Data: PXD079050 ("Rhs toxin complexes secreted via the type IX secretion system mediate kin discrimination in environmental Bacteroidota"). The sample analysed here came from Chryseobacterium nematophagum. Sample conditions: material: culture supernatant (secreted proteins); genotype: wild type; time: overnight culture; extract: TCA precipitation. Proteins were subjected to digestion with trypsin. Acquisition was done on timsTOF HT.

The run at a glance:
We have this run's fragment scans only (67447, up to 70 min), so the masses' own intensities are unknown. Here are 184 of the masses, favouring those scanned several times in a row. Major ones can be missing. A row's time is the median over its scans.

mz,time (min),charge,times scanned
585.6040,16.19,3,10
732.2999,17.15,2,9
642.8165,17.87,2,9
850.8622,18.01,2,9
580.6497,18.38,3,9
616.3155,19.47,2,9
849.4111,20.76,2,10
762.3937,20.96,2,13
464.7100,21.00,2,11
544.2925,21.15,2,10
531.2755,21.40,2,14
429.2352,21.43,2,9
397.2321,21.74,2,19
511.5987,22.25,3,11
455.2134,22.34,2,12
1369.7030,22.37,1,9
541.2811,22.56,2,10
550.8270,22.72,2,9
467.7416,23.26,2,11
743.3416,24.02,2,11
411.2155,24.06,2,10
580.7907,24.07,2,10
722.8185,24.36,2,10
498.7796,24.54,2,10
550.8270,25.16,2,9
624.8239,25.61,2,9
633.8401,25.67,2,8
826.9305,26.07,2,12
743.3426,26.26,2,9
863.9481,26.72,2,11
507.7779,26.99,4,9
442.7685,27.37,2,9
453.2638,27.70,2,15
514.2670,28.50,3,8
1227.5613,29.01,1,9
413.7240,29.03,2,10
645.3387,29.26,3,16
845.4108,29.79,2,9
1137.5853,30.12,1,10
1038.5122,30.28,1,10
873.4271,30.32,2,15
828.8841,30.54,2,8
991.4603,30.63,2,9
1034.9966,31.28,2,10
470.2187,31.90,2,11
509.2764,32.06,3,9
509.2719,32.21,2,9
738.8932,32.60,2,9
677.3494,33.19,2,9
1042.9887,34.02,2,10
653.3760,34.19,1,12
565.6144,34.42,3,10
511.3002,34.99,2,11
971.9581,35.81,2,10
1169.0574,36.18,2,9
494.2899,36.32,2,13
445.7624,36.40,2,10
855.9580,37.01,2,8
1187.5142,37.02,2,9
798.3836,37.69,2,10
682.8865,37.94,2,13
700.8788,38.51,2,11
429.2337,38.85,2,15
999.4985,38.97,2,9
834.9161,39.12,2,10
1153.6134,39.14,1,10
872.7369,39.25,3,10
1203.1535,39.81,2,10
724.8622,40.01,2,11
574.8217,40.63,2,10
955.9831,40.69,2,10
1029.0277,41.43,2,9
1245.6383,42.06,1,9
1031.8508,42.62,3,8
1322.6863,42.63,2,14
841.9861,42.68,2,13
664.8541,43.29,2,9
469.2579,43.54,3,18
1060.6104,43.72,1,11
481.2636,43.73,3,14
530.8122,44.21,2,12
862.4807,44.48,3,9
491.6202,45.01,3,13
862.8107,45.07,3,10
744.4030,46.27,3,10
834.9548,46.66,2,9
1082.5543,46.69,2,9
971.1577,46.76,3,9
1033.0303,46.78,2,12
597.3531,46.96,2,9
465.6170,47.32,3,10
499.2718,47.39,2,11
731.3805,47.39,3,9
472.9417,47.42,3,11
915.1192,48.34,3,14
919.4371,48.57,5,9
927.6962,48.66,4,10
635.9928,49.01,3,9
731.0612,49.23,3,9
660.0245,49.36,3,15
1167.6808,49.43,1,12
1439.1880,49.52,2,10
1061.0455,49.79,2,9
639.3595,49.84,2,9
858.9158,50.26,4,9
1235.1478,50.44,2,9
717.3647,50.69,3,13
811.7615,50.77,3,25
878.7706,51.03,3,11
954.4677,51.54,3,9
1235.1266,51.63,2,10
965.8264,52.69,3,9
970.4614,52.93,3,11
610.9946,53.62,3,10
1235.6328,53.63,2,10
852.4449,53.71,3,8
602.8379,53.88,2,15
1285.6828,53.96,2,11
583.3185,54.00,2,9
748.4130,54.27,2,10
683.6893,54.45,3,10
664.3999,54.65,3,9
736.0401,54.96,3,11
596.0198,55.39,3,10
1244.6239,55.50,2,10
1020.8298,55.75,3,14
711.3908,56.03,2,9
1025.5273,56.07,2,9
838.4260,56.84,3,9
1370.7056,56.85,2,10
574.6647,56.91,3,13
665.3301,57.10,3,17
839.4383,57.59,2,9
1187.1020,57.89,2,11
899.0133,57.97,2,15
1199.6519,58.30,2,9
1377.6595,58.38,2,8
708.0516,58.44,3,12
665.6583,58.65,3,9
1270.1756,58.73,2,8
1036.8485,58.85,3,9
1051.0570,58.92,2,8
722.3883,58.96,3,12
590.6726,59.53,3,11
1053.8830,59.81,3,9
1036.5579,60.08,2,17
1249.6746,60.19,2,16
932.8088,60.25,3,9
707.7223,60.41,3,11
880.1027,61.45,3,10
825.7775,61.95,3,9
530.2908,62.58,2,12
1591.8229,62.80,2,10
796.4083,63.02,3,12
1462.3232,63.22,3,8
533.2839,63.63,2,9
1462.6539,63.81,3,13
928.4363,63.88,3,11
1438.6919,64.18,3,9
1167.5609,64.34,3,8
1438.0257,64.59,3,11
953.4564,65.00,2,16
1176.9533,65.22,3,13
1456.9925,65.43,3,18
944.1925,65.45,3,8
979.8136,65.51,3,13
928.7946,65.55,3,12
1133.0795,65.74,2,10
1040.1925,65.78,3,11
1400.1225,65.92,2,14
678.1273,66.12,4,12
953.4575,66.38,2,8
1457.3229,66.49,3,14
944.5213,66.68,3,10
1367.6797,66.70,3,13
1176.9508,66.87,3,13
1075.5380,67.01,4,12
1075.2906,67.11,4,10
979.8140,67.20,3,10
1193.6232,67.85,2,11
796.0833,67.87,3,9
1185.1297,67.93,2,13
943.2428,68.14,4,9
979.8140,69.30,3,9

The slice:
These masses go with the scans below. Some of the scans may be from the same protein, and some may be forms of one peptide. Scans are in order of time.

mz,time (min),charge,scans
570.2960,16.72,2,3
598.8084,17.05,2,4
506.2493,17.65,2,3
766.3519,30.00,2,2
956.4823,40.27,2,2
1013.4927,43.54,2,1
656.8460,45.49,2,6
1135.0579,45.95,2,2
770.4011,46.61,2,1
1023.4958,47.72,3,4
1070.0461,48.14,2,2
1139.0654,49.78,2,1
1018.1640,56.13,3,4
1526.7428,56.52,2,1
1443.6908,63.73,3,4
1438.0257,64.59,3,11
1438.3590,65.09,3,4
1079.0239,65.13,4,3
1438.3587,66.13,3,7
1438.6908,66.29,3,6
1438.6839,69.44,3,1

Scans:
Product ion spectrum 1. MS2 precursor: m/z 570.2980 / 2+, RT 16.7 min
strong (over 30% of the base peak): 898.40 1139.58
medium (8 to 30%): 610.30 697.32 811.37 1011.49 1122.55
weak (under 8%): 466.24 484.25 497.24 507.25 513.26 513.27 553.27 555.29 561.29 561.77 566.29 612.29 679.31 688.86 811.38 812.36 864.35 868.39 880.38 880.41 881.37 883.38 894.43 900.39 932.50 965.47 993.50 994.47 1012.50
Explained peaks: [(466.24, "y4"), (497.24, "y10-18^2"), (513.27, "b5-17"), (553.27, "y5"), (561.29, "precursor-18^2"), (610.30, "y6"), (679.31, "y7-18"), (697.32, "y7"), (811.37, "y8"), (880.38, "y9-18"), (881.37, "y9-17"), (894.43, "b9"), (898.40, "y9"), (965.47, "b10"), (994.47, "y10-17"), (1011.49, "y10"), (1139.58, "precursor")]
Interpretation: KISNSGSGYAR
Reliability: 0.99
Source protein: Uncharacterized protein (D1632_05035, A0A3M7LFH3)

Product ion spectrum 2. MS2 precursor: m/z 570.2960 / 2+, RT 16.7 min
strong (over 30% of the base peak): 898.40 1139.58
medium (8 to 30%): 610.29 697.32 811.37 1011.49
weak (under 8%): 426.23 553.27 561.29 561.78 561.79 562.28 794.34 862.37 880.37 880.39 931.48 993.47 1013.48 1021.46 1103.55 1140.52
Same precursor as scan 1 and at about the same time. Recurring here: scan 1's y5, y6, y7, y8, y9 and y10.
Explained peaks: [(426.23, "b4-17"), (553.27, "y5"), (561.29, "precursor-18^2"), (561.78, "precursor-17^2"), (561.79, "precursor-18^2 isotope"), (610.29, "y6"), (697.32, "y7"), (794.34, "y8-17"), (811.37, "y8"), (880.39, "y9-18"), (898.40, "y9"), (993.47, "y10-18"), (1011.49, "y10"), (1139.58, "precursor")]
Interpretation: KISNSGSGYAR
Reliability: 0.99
Source protein: Uncharacterized protein (D1632_05035, A0A3M7LFH3)

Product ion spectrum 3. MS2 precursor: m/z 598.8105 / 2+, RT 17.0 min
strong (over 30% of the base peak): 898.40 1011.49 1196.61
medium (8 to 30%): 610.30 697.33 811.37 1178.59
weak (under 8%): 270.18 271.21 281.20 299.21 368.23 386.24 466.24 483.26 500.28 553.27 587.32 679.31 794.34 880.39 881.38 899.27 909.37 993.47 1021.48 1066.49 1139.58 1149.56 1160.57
Against scan 1, this peptide measures about 57.03 Da heavier. Recurring here: scan 1's y4, y5, y6, y7, y8, y9 and y10.
Explained peaks: [(271.21, "a3"), (281.20, "b3-18"), (299.21, "b3"), (368.23, "b4-18"), (386.24, "b4"), (466.24, "y4"), (483.26, "b5-17"), (500.28, "b5"), (553.27, "y5"), (587.32, "b6"), (610.30, "y6"), (679.31, "y7-18"), (697.33, "y7"), (794.34, "y8-17"), (811.37, "y8"), (880.39, "y9-18"), (881.38, "y9-17"), (898.40, "y9"), (1011.49, "y10"), (1139.58, "y11"), (1196.61, "precursor")]
Interpretation: GKISNSGSGYAR
Reliability: 0.99
Source protein: Uncharacterized protein (D1632_05035, A0A3M7LFH3)

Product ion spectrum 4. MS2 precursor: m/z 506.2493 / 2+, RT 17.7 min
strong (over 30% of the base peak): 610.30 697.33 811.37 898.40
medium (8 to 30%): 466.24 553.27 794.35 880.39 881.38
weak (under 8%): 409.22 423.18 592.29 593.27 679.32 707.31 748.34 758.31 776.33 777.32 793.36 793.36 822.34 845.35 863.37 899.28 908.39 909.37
Relative to scan 2, the neutral mass is about 128.09 Da lighter. Shared peaks include scan 2's y5, y6, y7, y8 and y9.
Explained peaks: [(409.22, "y3"), (466.24, "y4"), (553.27, "y5"), (592.29, "y6-18"), (593.27, "y6-17"), (610.30, "y6"), (679.32, "y7-18"), (697.33, "y7"), (793.36, "y8-18"), (794.35, "y8-17"), (811.37, "y8"), (880.39, "y9-18"), (881.38, "y9-17"), (898.40, "y9")]
Interpretation: ISNSGSGYAR
Reliability: 0.99
Source protein: Uncharacterized protein (D1632_05035, A0A3M7LFH3)

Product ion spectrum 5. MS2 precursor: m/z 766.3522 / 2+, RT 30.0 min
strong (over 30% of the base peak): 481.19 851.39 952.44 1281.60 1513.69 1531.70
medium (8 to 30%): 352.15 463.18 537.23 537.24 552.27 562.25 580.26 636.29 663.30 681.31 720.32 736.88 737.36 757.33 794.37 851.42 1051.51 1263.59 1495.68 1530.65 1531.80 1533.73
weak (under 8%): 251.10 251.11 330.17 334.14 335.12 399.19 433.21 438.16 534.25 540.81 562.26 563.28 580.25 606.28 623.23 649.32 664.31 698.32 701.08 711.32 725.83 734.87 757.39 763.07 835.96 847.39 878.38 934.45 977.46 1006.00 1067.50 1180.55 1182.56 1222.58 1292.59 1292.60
Explained peaks: [(251.10, "b2"), (330.17, "int(TEV)"), (334.14, "b3-18"), (352.15, "b3"), (463.18, "b4-18"), (481.19, "b4"), (537.24, "y5"), (562.25, "b5-18"), (580.26, "b5"), (636.29, "y6"), (663.30, "b6-18"), (681.31, "b6"), (720.32, "b7-18"), (737.36, "y7"), (757.33, "precursor-18^2"), (794.37, "y8"), (851.39, "y9"), (878.38, "b9-18"), (934.45, "y10-18"), (952.44, "y10"), (977.46, "b10-18"), (1051.51, "y11"), (1180.55, "y12"), (1263.59, "y13-18"), (1281.60, "y13"), (1531.70, "precursor")]
Interpretation: SYTEVTGGTVSMDGK
Reliability: 0.99
Source protein: Uncharacterized protein (D1632_05035, A0A3M7LFH3)

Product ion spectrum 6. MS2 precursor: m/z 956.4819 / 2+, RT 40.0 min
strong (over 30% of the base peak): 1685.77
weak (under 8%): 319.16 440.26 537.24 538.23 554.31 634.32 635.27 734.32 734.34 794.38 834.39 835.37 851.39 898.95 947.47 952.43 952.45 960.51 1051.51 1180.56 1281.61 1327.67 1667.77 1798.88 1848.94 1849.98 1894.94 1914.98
Against scan 5, the neutral mass is about 380.26 Da heavier. Recurring here: scan 5's y5, y8, y9, y10, y11, y12 and y13. Shifted by that mass: scan 5's b5 to 960.51 (b9 here).
Explained peaks: [(319.16, "y3"), (537.24, "y5"), (635.27, "int(PGSYTE)"), (794.38, "y8"), (834.39, "y17-18^2"), (851.39, "y9"), (947.47, "precursor-18^2"), (952.43, "y10"), (960.51, "b9"), (1051.51, "y11"), (1180.56, "y12"), (1281.61, "y13"), (1667.77, "y17-18"), (1685.77, "y17")]
Interpretation: LIPGSYTEVTGGTVSMDGK
Reliability: 0.99
Source protein: Uncharacterized protein (D1632_05035, A0A3M7LFH3)

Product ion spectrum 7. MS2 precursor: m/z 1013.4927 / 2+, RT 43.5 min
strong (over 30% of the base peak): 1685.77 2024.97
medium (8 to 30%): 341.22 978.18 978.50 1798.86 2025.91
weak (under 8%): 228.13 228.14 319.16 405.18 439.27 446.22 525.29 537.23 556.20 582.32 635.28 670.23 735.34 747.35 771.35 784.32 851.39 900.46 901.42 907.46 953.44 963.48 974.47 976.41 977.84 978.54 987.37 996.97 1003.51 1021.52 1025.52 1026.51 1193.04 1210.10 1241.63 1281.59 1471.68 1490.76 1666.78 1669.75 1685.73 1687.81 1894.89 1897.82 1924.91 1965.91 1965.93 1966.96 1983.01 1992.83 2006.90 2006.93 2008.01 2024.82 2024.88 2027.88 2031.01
Against scan 6, the neutral mass is about 114.02 Da heavier. Recurring here: scan 6's y3, y5, y9, y13 and y17.
Explained peaks: [(228.14, "b2"), (319.16, "y3"), (341.22, "b3"), (405.18, "int(PGSY)"), (537.23, "y5"), (582.32, "b6"), (851.39, "y9"), (1281.59, "y13"), (1685.77, "y17"), (1798.86, "y18"), (1894.89, "y19-17")]
Interpretation: NLIPGSYTEVTGGTVSMDGK
Reliability: 0.75
Source protein: Uncharacterized protein (D1632_05035, A0A3M7LFH3), if the peptide is right

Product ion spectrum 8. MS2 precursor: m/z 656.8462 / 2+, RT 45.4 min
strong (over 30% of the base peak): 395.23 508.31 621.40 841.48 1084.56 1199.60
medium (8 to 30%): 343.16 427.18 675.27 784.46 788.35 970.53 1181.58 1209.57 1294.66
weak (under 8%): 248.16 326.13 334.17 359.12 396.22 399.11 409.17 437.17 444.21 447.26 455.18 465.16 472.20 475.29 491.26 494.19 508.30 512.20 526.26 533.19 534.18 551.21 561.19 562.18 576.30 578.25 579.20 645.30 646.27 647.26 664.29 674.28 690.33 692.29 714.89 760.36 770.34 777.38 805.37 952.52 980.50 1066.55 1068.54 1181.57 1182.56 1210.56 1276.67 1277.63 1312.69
Explained peaks: [(248.16, "y2"), (326.13, "b3-17"), (343.16, "b3"), (359.12, "int(N(+0.98)NE)"), (395.23, "y3"), (444.21, "a4"), (447.26, "int(GYLI)"), (455.18, "b4-17"), (472.20, "b4"), (475.29, "int(LIFT)"), (508.31, "y4"), (512.20, "b5-17"), (621.40, "y5"), (664.29, "a6"), (674.28, "b6-18"), (675.27, "b6-17"), (692.29, "b6"), (777.38, "a7"), (784.46, "y6"), (788.35, "b7-17"), (805.37, "b7"), (841.48, "y7"), (952.52, "y8-18"), (970.53, "y8"), (1066.55, "y9-18"), (1084.56, "y9"), (1181.58, "y10-18"), (1182.56, "y10-17"), (1199.60, "y10"), (1312.69, "precursor")]
Interpretation: LN(+0.98)NEGYLIFTK
Reliability: 0.99
Source protein: Uncharacterized protein (D1632_05035, A0A3M7LFH3)

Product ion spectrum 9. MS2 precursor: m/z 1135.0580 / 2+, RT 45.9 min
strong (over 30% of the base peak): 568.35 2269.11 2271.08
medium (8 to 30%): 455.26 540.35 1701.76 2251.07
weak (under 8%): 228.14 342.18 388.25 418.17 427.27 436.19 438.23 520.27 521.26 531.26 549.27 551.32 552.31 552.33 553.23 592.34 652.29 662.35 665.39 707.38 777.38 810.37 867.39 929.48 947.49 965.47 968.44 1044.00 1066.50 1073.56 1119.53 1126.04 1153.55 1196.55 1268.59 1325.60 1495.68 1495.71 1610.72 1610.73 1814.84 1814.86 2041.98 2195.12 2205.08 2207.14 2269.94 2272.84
Explained peaks: [(228.14, "b2"), (342.18, "b3"), (427.27, "a4"), (438.23, "b4-17"), (455.26, "b4"), (540.35, "a5"), (551.32, "b5-17"), (553.23, "y5"), (568.35, "b5"), (652.29, "y6"), (665.39, "b6"), (810.37, "y8"), (867.39, "y9"), (968.44, "y10"), (1073.56, "b10"), (1126.04, "precursor-18^2"), (1196.55, "y12"), (1701.76, "y17"), (1814.84, "y18"), (2041.98, "y20"), (2269.11, "precursor")]
Interpretation: NLNLIPGSYTEVTGGTVSM(+15.99)DGK
Reliability: 0.99
Source protein: Uncharacterized protein (D1632_05035, A0A3M7LFH3)

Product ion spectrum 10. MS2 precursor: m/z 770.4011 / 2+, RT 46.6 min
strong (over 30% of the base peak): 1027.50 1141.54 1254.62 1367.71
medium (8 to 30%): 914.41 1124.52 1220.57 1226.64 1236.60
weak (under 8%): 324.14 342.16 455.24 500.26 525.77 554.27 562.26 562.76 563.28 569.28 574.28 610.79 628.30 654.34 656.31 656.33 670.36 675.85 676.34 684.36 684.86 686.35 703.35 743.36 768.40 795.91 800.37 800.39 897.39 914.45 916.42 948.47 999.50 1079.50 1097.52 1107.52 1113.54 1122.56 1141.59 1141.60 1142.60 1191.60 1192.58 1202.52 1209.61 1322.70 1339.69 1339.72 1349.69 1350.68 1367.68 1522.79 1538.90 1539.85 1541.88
Explained peaks: [(342.16, "b3"), (455.24, "b4"), (562.26, "b11-18^2"), (562.76, "b11-17^2"), (569.28, "b5"), (684.36, "b13^2"), (684.86, "b13^2 isotope"), (800.37, "b8"), (897.39, "b9-17"), (914.41, "b9"), (999.50, "a10"), (1027.50, "b10"), (1113.54, "a11"), (1124.52, "b11-17"), (1141.54, "b11"), (1226.64, "a12"), (1254.62, "b12"), (1339.72, "a13"), (1349.69, "b13-18"), (1350.68, "b13-17"), (1367.71, "b13")]
Interpretation: GFHINSSGNLNLIPG
Reliability: 0.99
Source protein: Uncharacterized protein (D1632_05035, A0A3M7LFH3)

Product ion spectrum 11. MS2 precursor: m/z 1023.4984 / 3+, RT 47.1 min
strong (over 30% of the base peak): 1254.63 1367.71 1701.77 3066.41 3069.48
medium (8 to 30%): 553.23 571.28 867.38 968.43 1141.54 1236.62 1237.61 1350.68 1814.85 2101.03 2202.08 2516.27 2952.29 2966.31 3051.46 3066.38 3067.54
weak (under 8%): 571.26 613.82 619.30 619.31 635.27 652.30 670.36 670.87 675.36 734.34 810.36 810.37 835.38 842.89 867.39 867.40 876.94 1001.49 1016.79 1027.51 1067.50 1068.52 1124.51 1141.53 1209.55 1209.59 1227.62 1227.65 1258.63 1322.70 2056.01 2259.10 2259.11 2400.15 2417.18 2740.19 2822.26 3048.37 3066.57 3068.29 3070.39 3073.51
Relative to scan 9, this peptide measures about 799.37 Da heavier. The peaks in common include scan 9's y5, y6, y8, y9, y10, y17 and y18. Moved by the same mass: that scan's b2 to 1027.51 (b10 here), b3 to 1141.54 (b11 here), b4 to 1254.63 (b12 here), b5 to 1367.71 (b13 here).
Explained peaks: [(553.23, "y5"), (571.28, "b11^2"), (619.30, "b12-17^2"), (635.27, "y6-17"), (652.30, "y6"), (675.36, "b13-18^2"), (810.37, "y8"), (867.39, "y9"), (968.43, "y10"), (1001.49, "b19^2"), (1027.51, "b10"), (1067.50, "y11"), (1124.51, "b11-17"), (1141.54, "b11"), (1236.62, "b12-18"), (1237.61, "b12-17"), (1254.63, "b12"), (1258.63, "b25^2"), (1350.68, "b13-17"), (1367.71, "b13"), (1701.77, "y17"), (1814.85, "y18"), (2101.03, "b20"), (2202.08, "b21"), (2259.10, "b22"), (2400.15, "b24-17"), (2417.18, "b24"), (2516.27, "b25")]
Interpretation: GFHINSSGNLNLIPGSYTEVTGGTVSM(+15.99)DGK
Reliability: 0.90
Source protein: Uncharacterized protein (D1632_05035, A0A3M7LFH3)

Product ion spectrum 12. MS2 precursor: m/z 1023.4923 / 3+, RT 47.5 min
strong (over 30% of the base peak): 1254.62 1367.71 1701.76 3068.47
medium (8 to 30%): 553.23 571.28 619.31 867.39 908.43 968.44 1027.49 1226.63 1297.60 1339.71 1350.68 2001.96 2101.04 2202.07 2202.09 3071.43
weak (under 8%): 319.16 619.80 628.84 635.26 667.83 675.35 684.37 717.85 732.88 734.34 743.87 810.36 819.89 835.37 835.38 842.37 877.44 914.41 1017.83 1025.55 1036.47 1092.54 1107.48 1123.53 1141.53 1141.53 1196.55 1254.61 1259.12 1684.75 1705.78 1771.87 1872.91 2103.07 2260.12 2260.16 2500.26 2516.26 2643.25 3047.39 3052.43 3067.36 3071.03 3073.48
The same precursor as scan 11 and at about the same time. The peaks in common include that scan's b20, b21, b25, y5, y8, y9, y10 and y17.
Explained peaks: [(319.16, "y3"), (553.23, "y5"), (571.28, "b11^2"), (619.31, "b12-17^2"), (635.26, "y6-17"), (675.35, "b13-18^2"), (732.88, "b14^2"), (810.36, "y8"), (842.37, "y17-18^2"), (867.39, "y9"), (877.44, "b17-18^2"), (914.41, "b9"), (968.44, "y10"), (1017.83, "precursor-17^3"), (1027.49, "b10"), (1092.54, "b21-18^2"), (1123.53, "b11-18"), (1141.53, "b11"), (1196.55, "y12"), (1226.63, "a12"), (1254.62, "b12"), (1297.60, "y13"), (1339.71, "a13"), (1350.68, "b13-17"), (1367.71, "b13"), (1684.75, "y17-17"), (1701.76, "y17"), (1771.87, "b17"), (1872.91, "b18"), (2001.96, "b19"), (2101.04, "b20"), (2202.09, "b21"), (2516.26, "b25"), (3068.47, "precursor")]
Interpretation: GFHINSSGNLNLIPGSYTEVTGGTVSM(+15.99)DGK
Reliability: 0.90
Source protein: Uncharacterized protein (D1632_05035, A0A3M7LFH3)

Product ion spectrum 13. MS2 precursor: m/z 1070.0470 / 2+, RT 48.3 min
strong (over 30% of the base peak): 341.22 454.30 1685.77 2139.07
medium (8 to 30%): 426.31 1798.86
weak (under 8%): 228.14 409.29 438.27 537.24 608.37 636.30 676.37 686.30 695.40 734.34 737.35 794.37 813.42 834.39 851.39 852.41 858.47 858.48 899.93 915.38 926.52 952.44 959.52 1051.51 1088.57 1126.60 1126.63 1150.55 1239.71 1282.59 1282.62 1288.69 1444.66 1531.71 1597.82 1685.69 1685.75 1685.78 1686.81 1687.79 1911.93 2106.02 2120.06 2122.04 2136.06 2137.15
Compared with scan 6, the neutral mass is about 227.13 Da heavier. The peaks in common include that scan's y5, y8, y9, y10, y11 and y17.
Explained peaks: [(228.14, "b2"), (341.22, "b3"), (426.31, "a4"), (438.27, "int(NLIP)"), (454.30, "b4"), (537.24, "y5"), (608.37, "b6"), (636.30, "y6"), (695.40, "b7"), (737.35, "y7"), (794.37, "y8"), (834.39, "y17-18^2"), (851.39, "y9"), (858.47, "b8"), (899.93, "y18^2"), (952.44, "y10"), (959.52, "b9"), (1051.51, "y11"), (1088.57, "b10"), (1288.69, "b12"), (1444.66, "y14"), (1531.71, "y15"), (1685.77, "y17"), (1798.86, "y18"), (1911.93, "y19"), (2139.07, "precursor")]
Interpretation: LNLIPGSYTEVTGGTVSMDGK
Reliability: 0.99
Source protein: Uncharacterized protein (D1632_05035, A0A3M7LFH3)

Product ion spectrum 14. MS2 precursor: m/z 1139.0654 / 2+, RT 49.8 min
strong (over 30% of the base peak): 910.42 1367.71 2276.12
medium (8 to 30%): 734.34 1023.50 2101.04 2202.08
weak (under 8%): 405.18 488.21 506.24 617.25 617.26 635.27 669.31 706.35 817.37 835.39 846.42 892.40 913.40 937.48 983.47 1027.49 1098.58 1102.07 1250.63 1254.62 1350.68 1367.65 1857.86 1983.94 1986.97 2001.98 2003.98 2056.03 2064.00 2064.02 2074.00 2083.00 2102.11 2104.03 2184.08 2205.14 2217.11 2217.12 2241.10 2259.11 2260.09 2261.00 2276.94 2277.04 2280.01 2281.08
Compared with scan 10, the neutral mass is about 737.33 Da heavier. Recurring here: scan 10's b10, b12 and b13.
Explained peaks: [(405.18, "int(PGSY)"), (506.24, "y5"), (635.27, "int(PGSYTE)"), (669.31, "y6"), (892.40, "y9-18"), (910.42, "y9"), (1023.50, "y10"), (1027.49, "b10"), (1250.63, "y12"), (1254.62, "b12"), (1350.68, "b13-17"), (1367.71, "b13"), (1983.94, "b19-18"), (2001.98, "b19"), (2056.03, "y20-17"), (2083.00, "b20-18"), (2101.04, "b20"), (2184.08, "b21-18"), (2202.08, "b21")]
Interpretation: GFHINSSGNLNLIPGSYTEVTG
Reliability: 0.90
Source protein: Uncharacterized protein (D1632_05035, A0A3M7LFH3)

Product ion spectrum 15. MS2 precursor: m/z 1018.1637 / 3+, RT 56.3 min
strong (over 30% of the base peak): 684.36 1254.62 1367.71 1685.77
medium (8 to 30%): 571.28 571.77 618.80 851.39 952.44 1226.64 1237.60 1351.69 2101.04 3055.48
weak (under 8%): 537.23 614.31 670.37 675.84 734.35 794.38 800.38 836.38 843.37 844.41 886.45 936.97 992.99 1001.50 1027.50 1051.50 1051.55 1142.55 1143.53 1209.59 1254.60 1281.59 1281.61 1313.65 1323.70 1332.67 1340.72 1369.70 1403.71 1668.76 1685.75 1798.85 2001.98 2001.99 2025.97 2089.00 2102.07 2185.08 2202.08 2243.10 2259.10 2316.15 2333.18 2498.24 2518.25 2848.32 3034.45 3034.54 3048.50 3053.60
Relative to scan 12, the neutral mass is about 15.99 Da lighter. The peaks in common include that scan's b10, b11^2, b12, b13, b19, b20 and b21. Shifted by that mass: scan 12's y5 to 537.23, y8 to 794.38, y9 to 851.39, y10 to 952.44, y13 to 1281.61.
Explained peaks: [(537.23, "y5"), (571.28, "b11^2"), (618.80, "b12-18^2"), (675.84, "b13-17^2"), (684.36, "b13^2"), (794.38, "y8"), (800.38, "b8"), (851.39, "y9"), (886.45, "b17^2"), (936.97, "b18^2"), (952.44, "y10"), (992.99, "b19-17^2"), (1001.50, "b19^2"), (1027.50, "b10"), (1051.50, "y11"), (1226.64, "a12"), (1237.60, "b12-17"), (1254.62, "b12"), (1281.61, "y13"), (1367.71, "b13"), (1668.76, "y17-17"), (1685.77, "y17"), (1798.85, "y18"), (2001.98, "b19"), (2025.97, "y20"), (2101.04, "b20"), (2185.08, "b21-17"), (2202.08, "b21"), (2259.10, "b22"), (2316.15, "b23"), (2498.24, "b25-18")]
Interpretation: GFHINSSGNLNLIPGSYTEVTGGTVSMDGK
Reliability: 0.90
Source protein: Uncharacterized protein (D1632_05035, A0A3M7LFH3)

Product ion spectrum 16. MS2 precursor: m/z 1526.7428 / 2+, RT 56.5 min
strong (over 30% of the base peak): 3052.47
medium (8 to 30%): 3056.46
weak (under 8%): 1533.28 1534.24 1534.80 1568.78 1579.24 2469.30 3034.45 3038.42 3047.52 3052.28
Explained peaks: [(3052.47, "precursor")]
Interpretation: GFHINSSGNLNLIPGSYTEVTGGTVSMDGK
Reliability: 0.60
Source protein: Uncharacterized protein (D1632_05035, A0A3M7LFH3), if the peptide is right

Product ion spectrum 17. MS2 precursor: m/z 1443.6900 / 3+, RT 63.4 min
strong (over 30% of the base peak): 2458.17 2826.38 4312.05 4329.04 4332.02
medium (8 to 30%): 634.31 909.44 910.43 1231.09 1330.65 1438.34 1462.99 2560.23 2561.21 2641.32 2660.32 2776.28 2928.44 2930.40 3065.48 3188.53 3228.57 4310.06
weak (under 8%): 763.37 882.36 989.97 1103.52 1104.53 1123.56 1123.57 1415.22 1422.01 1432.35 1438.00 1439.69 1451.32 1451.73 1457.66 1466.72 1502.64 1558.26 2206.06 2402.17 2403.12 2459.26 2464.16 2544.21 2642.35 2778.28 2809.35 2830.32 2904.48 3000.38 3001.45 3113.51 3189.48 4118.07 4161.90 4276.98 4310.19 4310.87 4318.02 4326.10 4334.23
Explained peaks: [(634.31, "y6"), (882.36, "b8"), (909.44, "y8"), (1103.52, "y19^2"), (1123.57, "y10"), (1438.00, "precursor-17^3"), (1438.34, "precursor-17^3 isotope"), (1502.64, "b14"), (2206.06, "y19"), (2402.17, "y21"), (2560.23, "y23"), (2641.32, "y24-18"), (2809.35, "y26-18"), (2928.44, "y27"), (3189.48, "b30-17"), (4329.04, "precursor")]
Interpretation: M(+15.99)DFSNASLGYLN(+0.98)ATPAVTGPVDLNFTNTNYTIFQGTNNTK
Reliability: 0.25
Runners-up: M(+15.99)DFSNASLGYLNATPAVTGPVDLNFTNTNYTIFQGTNNTK via the M+1 peak, 0.20
Source protein: Uncharacterized protein (D1632_05035, A0A3M7LFH3), if the peptide is right

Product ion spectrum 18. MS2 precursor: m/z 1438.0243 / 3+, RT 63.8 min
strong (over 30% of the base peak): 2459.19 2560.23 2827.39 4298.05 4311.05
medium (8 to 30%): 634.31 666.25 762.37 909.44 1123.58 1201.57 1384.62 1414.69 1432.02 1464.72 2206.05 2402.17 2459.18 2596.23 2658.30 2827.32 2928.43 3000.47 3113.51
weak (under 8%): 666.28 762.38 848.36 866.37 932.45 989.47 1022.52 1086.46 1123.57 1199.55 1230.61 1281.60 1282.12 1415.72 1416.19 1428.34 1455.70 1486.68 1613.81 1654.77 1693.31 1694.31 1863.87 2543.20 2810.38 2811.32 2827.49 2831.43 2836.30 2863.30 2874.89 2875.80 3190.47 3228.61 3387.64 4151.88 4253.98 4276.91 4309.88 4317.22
Explained peaks: [(634.31, "y6"), (666.25, "b6"), (762.37, "y7"), (848.36, "b8-18"), (866.37, "b8"), (909.44, "y8"), (932.45, "y16^2"), (989.47, "y17^2"), (1022.52, "y9"), (1086.46, "b10"), (1123.58, "y10"), (1199.55, "b11"), (1201.57, "y21^2"), (1384.62, "b13"), (1432.02, "precursor-18^3"), (1455.70, "y27-18^2"), (1464.72, "y27^2"), (1613.81, "y30^2"), (1863.87, "y16"), (2206.05, "y19"), (2402.17, "y21"), (2459.18, "y22"), (2543.20, "y23-17"), (2560.23, "y23"), (2596.23, "b25"), (2810.38, "y26-17"), (2811.32, "b27"), (2827.39, "y26"), (2928.43, "y27"), (3113.51, "y29")]
Interpretation: MDFSNASLGYLNATPAVTGPVDLNFTNTNYTIFQGTNNTK
Reliability: 0.90
Source protein: Uncharacterized protein (D1632_05035, A0A3M7LFH3)

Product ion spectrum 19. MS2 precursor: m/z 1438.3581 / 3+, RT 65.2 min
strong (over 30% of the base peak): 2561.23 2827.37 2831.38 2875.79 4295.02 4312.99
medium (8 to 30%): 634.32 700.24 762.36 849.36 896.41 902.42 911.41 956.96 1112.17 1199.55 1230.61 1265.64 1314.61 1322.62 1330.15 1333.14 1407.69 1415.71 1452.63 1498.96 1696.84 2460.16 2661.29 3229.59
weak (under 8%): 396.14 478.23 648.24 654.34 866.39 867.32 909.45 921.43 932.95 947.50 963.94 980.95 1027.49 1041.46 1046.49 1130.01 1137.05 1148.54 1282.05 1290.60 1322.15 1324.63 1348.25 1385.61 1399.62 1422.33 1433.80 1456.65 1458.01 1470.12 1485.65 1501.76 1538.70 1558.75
Explained peaks: [(634.32, "y6"), (648.24, "b6-18"), (849.36, "b8-17"), (866.39, "b8"), (909.45, "y8"), (932.95, "y16^2"), (980.95, "y17-18^2"), (1046.49, "y18^2"), (1199.55, "b11"), (1230.61, "y22^2"), (1322.15, "y24-17^2"), (1485.65, "b14"), (1501.76, "y13"), (2460.16, "y22"), (2561.23, "y23")]
Interpretation: MDFSNASLGYLNATPAVTGPVDLNFTN(+0.98)TNYTIFQGTNNTK
Reliability: 0.30
Runners-up: MDFSNASLGYLNATPAVTGPVDLN(+0.98)FTNTNYTIFQGTNNTK, 0.15; MDFSNASLGYLNATPAVTGPVDLNFTNTN(+0.98)YTIFQGTNNTK, 0.05
The doubt is over which residue is modified.
Source protein: Uncharacterized protein (D1632_05035, A0A3M7LFH3), if the peptide is right

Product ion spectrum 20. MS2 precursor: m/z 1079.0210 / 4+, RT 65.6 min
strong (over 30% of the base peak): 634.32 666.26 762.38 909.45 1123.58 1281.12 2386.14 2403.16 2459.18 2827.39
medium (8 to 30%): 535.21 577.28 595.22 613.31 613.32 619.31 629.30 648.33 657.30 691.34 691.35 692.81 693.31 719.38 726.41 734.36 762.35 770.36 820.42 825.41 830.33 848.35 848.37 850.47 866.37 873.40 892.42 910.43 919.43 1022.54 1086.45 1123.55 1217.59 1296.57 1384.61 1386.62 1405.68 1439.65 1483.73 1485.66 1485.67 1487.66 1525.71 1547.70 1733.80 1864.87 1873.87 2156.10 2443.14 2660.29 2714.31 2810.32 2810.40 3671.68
Explained peaks: [(577.28, "y5"), (595.22, "b5"), (634.32, "y6"), (666.26, "b6"), (762.38, "y7"), (848.37, "b8-18"), (866.37, "b8"), (892.42, "y8-17"), (909.45, "y8"), (1022.54, "y9"), (1086.45, "b10"), (1123.58, "y10"), (1281.12, "y23^2"), (1296.57, "b12-17"), (1384.61, "b13"), (1405.68, "y26-18^2"), (1483.73, "y13-18"), (1485.67, "b14"), (1864.87, "y16"), (2386.14, "y21-17"), (2403.16, "y21"), (2443.14, "y22-17"), (2660.29, "y24"), (2714.31, "y25-17"), (2810.40, "y26-18")]
Interpretation: MDFSNASLGYLNATPAVTGPVDLNFTN(+0.98)TNYTIFQGTNNTK
Reliability: 0.40
Runners-up: MDFSNASLGYLNATPAVTGPVDLNFTNTN(+0.98)YTIFQGTNNTK, 0.25; MDFSNASLGYLNATPAVTGPVDLN(+0.98)FTNTNYTIFQGTNNTK, 0.15
The doubt is over which residue is modified.
Source protein: Uncharacterized protein (D1632_05035, A0A3M7LFH3), if the peptide is right

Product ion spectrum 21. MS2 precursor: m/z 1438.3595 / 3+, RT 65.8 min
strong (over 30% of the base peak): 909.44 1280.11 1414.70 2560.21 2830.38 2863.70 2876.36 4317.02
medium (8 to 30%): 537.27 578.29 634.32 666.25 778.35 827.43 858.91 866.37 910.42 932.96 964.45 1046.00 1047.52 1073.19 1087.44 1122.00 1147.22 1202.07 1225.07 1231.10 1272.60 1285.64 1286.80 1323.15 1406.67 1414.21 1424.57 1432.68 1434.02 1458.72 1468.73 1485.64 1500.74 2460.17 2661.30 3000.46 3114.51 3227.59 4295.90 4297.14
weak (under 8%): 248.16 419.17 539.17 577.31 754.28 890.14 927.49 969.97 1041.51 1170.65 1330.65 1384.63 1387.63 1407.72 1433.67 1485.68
Explained peaks: [(248.16, "y2"), (634.32, "y6"), (666.25, "b6"), (858.91, "y15^2"), (866.37, "b8"), (909.44, "y8"), (1202.07, "y21^2"), (1272.60, "y23-17^2"), (1330.65, "y24^2"), (1384.63, "b13"), (1414.70, "y26^2"), (1432.68, "precursor-17^3"), (1485.68, "b14"), (1500.74, "y28^2"), (2460.17, "y22"), (3000.46, "y28"), (3114.51, "y29"), (3227.59, "y30")]
Interpretation: MDFSNASLGYLNATPAVTGPVDLN(+0.98)FTNTNYTIFQGTNNTK
Reliability: 0.35
Runners-up: MDFSNASLGYLNATPAVTGPVDLNFTN(+0.98)TNYTIFQGTNNTK, 0.25; MDFSNASLGYLNATPAVTGPVDLNFTNTN(+0.98)YTIFQGTNNTK, 0.20
The doubt is over which residue is modified.
Source protein: Uncharacterized protein (D1632_05035, A0A3M7LFH3)

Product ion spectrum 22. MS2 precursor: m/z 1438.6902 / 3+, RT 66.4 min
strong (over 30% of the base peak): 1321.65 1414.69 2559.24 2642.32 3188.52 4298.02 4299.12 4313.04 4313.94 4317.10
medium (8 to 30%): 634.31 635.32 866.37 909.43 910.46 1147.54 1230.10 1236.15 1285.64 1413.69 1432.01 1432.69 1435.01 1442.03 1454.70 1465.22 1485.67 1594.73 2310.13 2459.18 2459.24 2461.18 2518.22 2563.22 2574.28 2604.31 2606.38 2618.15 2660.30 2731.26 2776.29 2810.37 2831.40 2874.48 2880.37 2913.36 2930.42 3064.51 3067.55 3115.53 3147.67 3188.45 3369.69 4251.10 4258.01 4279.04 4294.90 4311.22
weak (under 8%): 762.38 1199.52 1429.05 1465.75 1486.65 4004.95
Explained peaks: [(634.31, "y6"), (762.38, "y7"), (866.37, "b8"), (909.43, "y8"), (1199.52, "b11"), (1321.65, "y24-18^2"), (1414.69, "y26^2"), (1432.69, "precursor-17^3"), (1465.22, "y27^2"), (1485.67, "b14"), (2642.32, "y24-18"), (2660.30, "y24"), (2810.37, "y26-18"), (2913.36, "b28"), (4313.04, "precursor")]
Interpretation: MDFSNASLGYLNATPAVTGPVDLN(+0.98)FTNTNYTIFQGTNNTK via the M+1 peak
Reliability: 0.25
Runners-up: MDFSNASLGYLNATPAVTGPVDLNFTNTN(+0.98)YTIFQGTNNTK via the M+1 peak, 0.25
Source protein: Uncharacterized protein (D1632_05035, A0A3M7LFH3), if the peptide is right

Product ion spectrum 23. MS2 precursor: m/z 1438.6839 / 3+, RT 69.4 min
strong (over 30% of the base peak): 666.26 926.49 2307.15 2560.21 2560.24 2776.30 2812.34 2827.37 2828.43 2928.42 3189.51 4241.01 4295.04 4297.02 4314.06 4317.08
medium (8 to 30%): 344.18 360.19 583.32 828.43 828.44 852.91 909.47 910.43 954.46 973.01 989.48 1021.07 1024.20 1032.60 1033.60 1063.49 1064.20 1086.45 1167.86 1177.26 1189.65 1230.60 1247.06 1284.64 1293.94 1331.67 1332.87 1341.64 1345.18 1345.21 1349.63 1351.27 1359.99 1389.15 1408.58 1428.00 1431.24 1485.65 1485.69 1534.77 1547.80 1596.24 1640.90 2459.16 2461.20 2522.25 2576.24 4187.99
Explained peaks: no ion series assigned
Interpretation: no reliable match

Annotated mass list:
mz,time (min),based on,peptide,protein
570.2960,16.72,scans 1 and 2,KISNSGSGYAR,Uncharacterized protein (A0A3M7LFH3)
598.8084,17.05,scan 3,GKISNSGSGYAR,Uncharacterized protein (A0A3M7LFH3)
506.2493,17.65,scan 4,ISNSGSGYAR,Uncharacterized protein (A0A3M7LFH3)
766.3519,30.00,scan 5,SYTEVTGGTVSMDGK,Uncharacterized protein (A0A3M7LFH3)
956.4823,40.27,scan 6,LIPGSYTEVTGGTVSMDGK,Uncharacterized protein (A0A3M7LFH3)
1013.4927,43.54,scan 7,NLIPGSYTEVTGGTVSMDGK (uncertain),"Uncharacterized protein (A0A3M7LFH3), if the peptide is right"
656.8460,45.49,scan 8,LN(+0.98)NEGYLIFTK,Uncharacterized protein (A0A3M7LFH3)
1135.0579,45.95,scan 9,NLNLIPGSYTEVTGGTVSM(+15.99)DGK,Uncharacterized protein (A0A3M7LFH3)
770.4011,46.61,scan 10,GFHINSSGNLNLIPG,Uncharacterized protein (A0A3M7LFH3)
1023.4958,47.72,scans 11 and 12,GFHINSSGNLNLIPGSYTEVTGGTVSM(+15.99)DGK,Uncharacterized protein (A0A3M7LFH3)
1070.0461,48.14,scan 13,LNLIPGSYTEVTGGTVSMDGK,Uncharacterized protein (A0A3M7LFH3)
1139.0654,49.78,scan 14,GFHINSSGNLNLIPGSYTEVTG,Uncharacterized protein (A0A3M7LFH3)
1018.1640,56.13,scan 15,GFHINSSGNLNLIPGSYTEVTGGTVSMDGK,Uncharacterized protein (A0A3M7LFH3)
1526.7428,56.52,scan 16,GFHINSSGNLNLIPGSYTEVTGGTVSMDGK (uncertain),"Uncharacterized protein (A0A3M7LFH3), if the peptide is right"
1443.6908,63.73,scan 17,M(+15.99)DFSNASLGYLN(+0.98)ATPAVTGPVDLNFTNTNYTIFQGTNNTK (only a guess),"Uncharacterized protein (A0A3M7LFH3), if the peptide is right"
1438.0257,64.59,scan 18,MDFSNASLGYLNATPAVTGPVDLNFTNTNYTIFQGTNNTK,Uncharacterized protein (A0A3M7LFH3)
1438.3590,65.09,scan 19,MDFSNASLGYLNATPAVTGPVDLNFTN(+0.98)TNYTIFQGTNNTK (only a guess),"Uncharacterized protein (A0A3M7LFH3), if the peptide is right"
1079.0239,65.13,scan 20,MDFSNASLGYLNATPAVTGPVDLNFTN(+0.98)TNYTIFQGTNNTK (only a guess),"Uncharacterized protein (A0A3M7LFH3), if the peptide is right"
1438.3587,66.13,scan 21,MDFSNASLGYLNATPAVTGPVDLN(+0.98)FTNTNYTIFQGTNNTK (site uncertain),Uncharacterized protein (A0A3M7LFH3)
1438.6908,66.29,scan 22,MDFSNASLGYLNATPAVTGPVDLN(+0.98)FTNTNYTIFQGTNNTK via the M+1 peak (only a guess),"Uncharacterized protein (A0A3M7LFH3), if the peptide is right"
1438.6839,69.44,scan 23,not assigned,-

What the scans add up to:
- Scans 1, 2, 3, 4, 5, 6, 8, 9, 10, 11, 12, 13, 14, 15, 18 and 21: 12 peptides of Uncharacterized protein (D1632_05035, A0A3M7LFH3). These scans cover residues 281-371 of its 733 residues. Scans 7, 16, 17, 19, 20 and 22 may belong here too.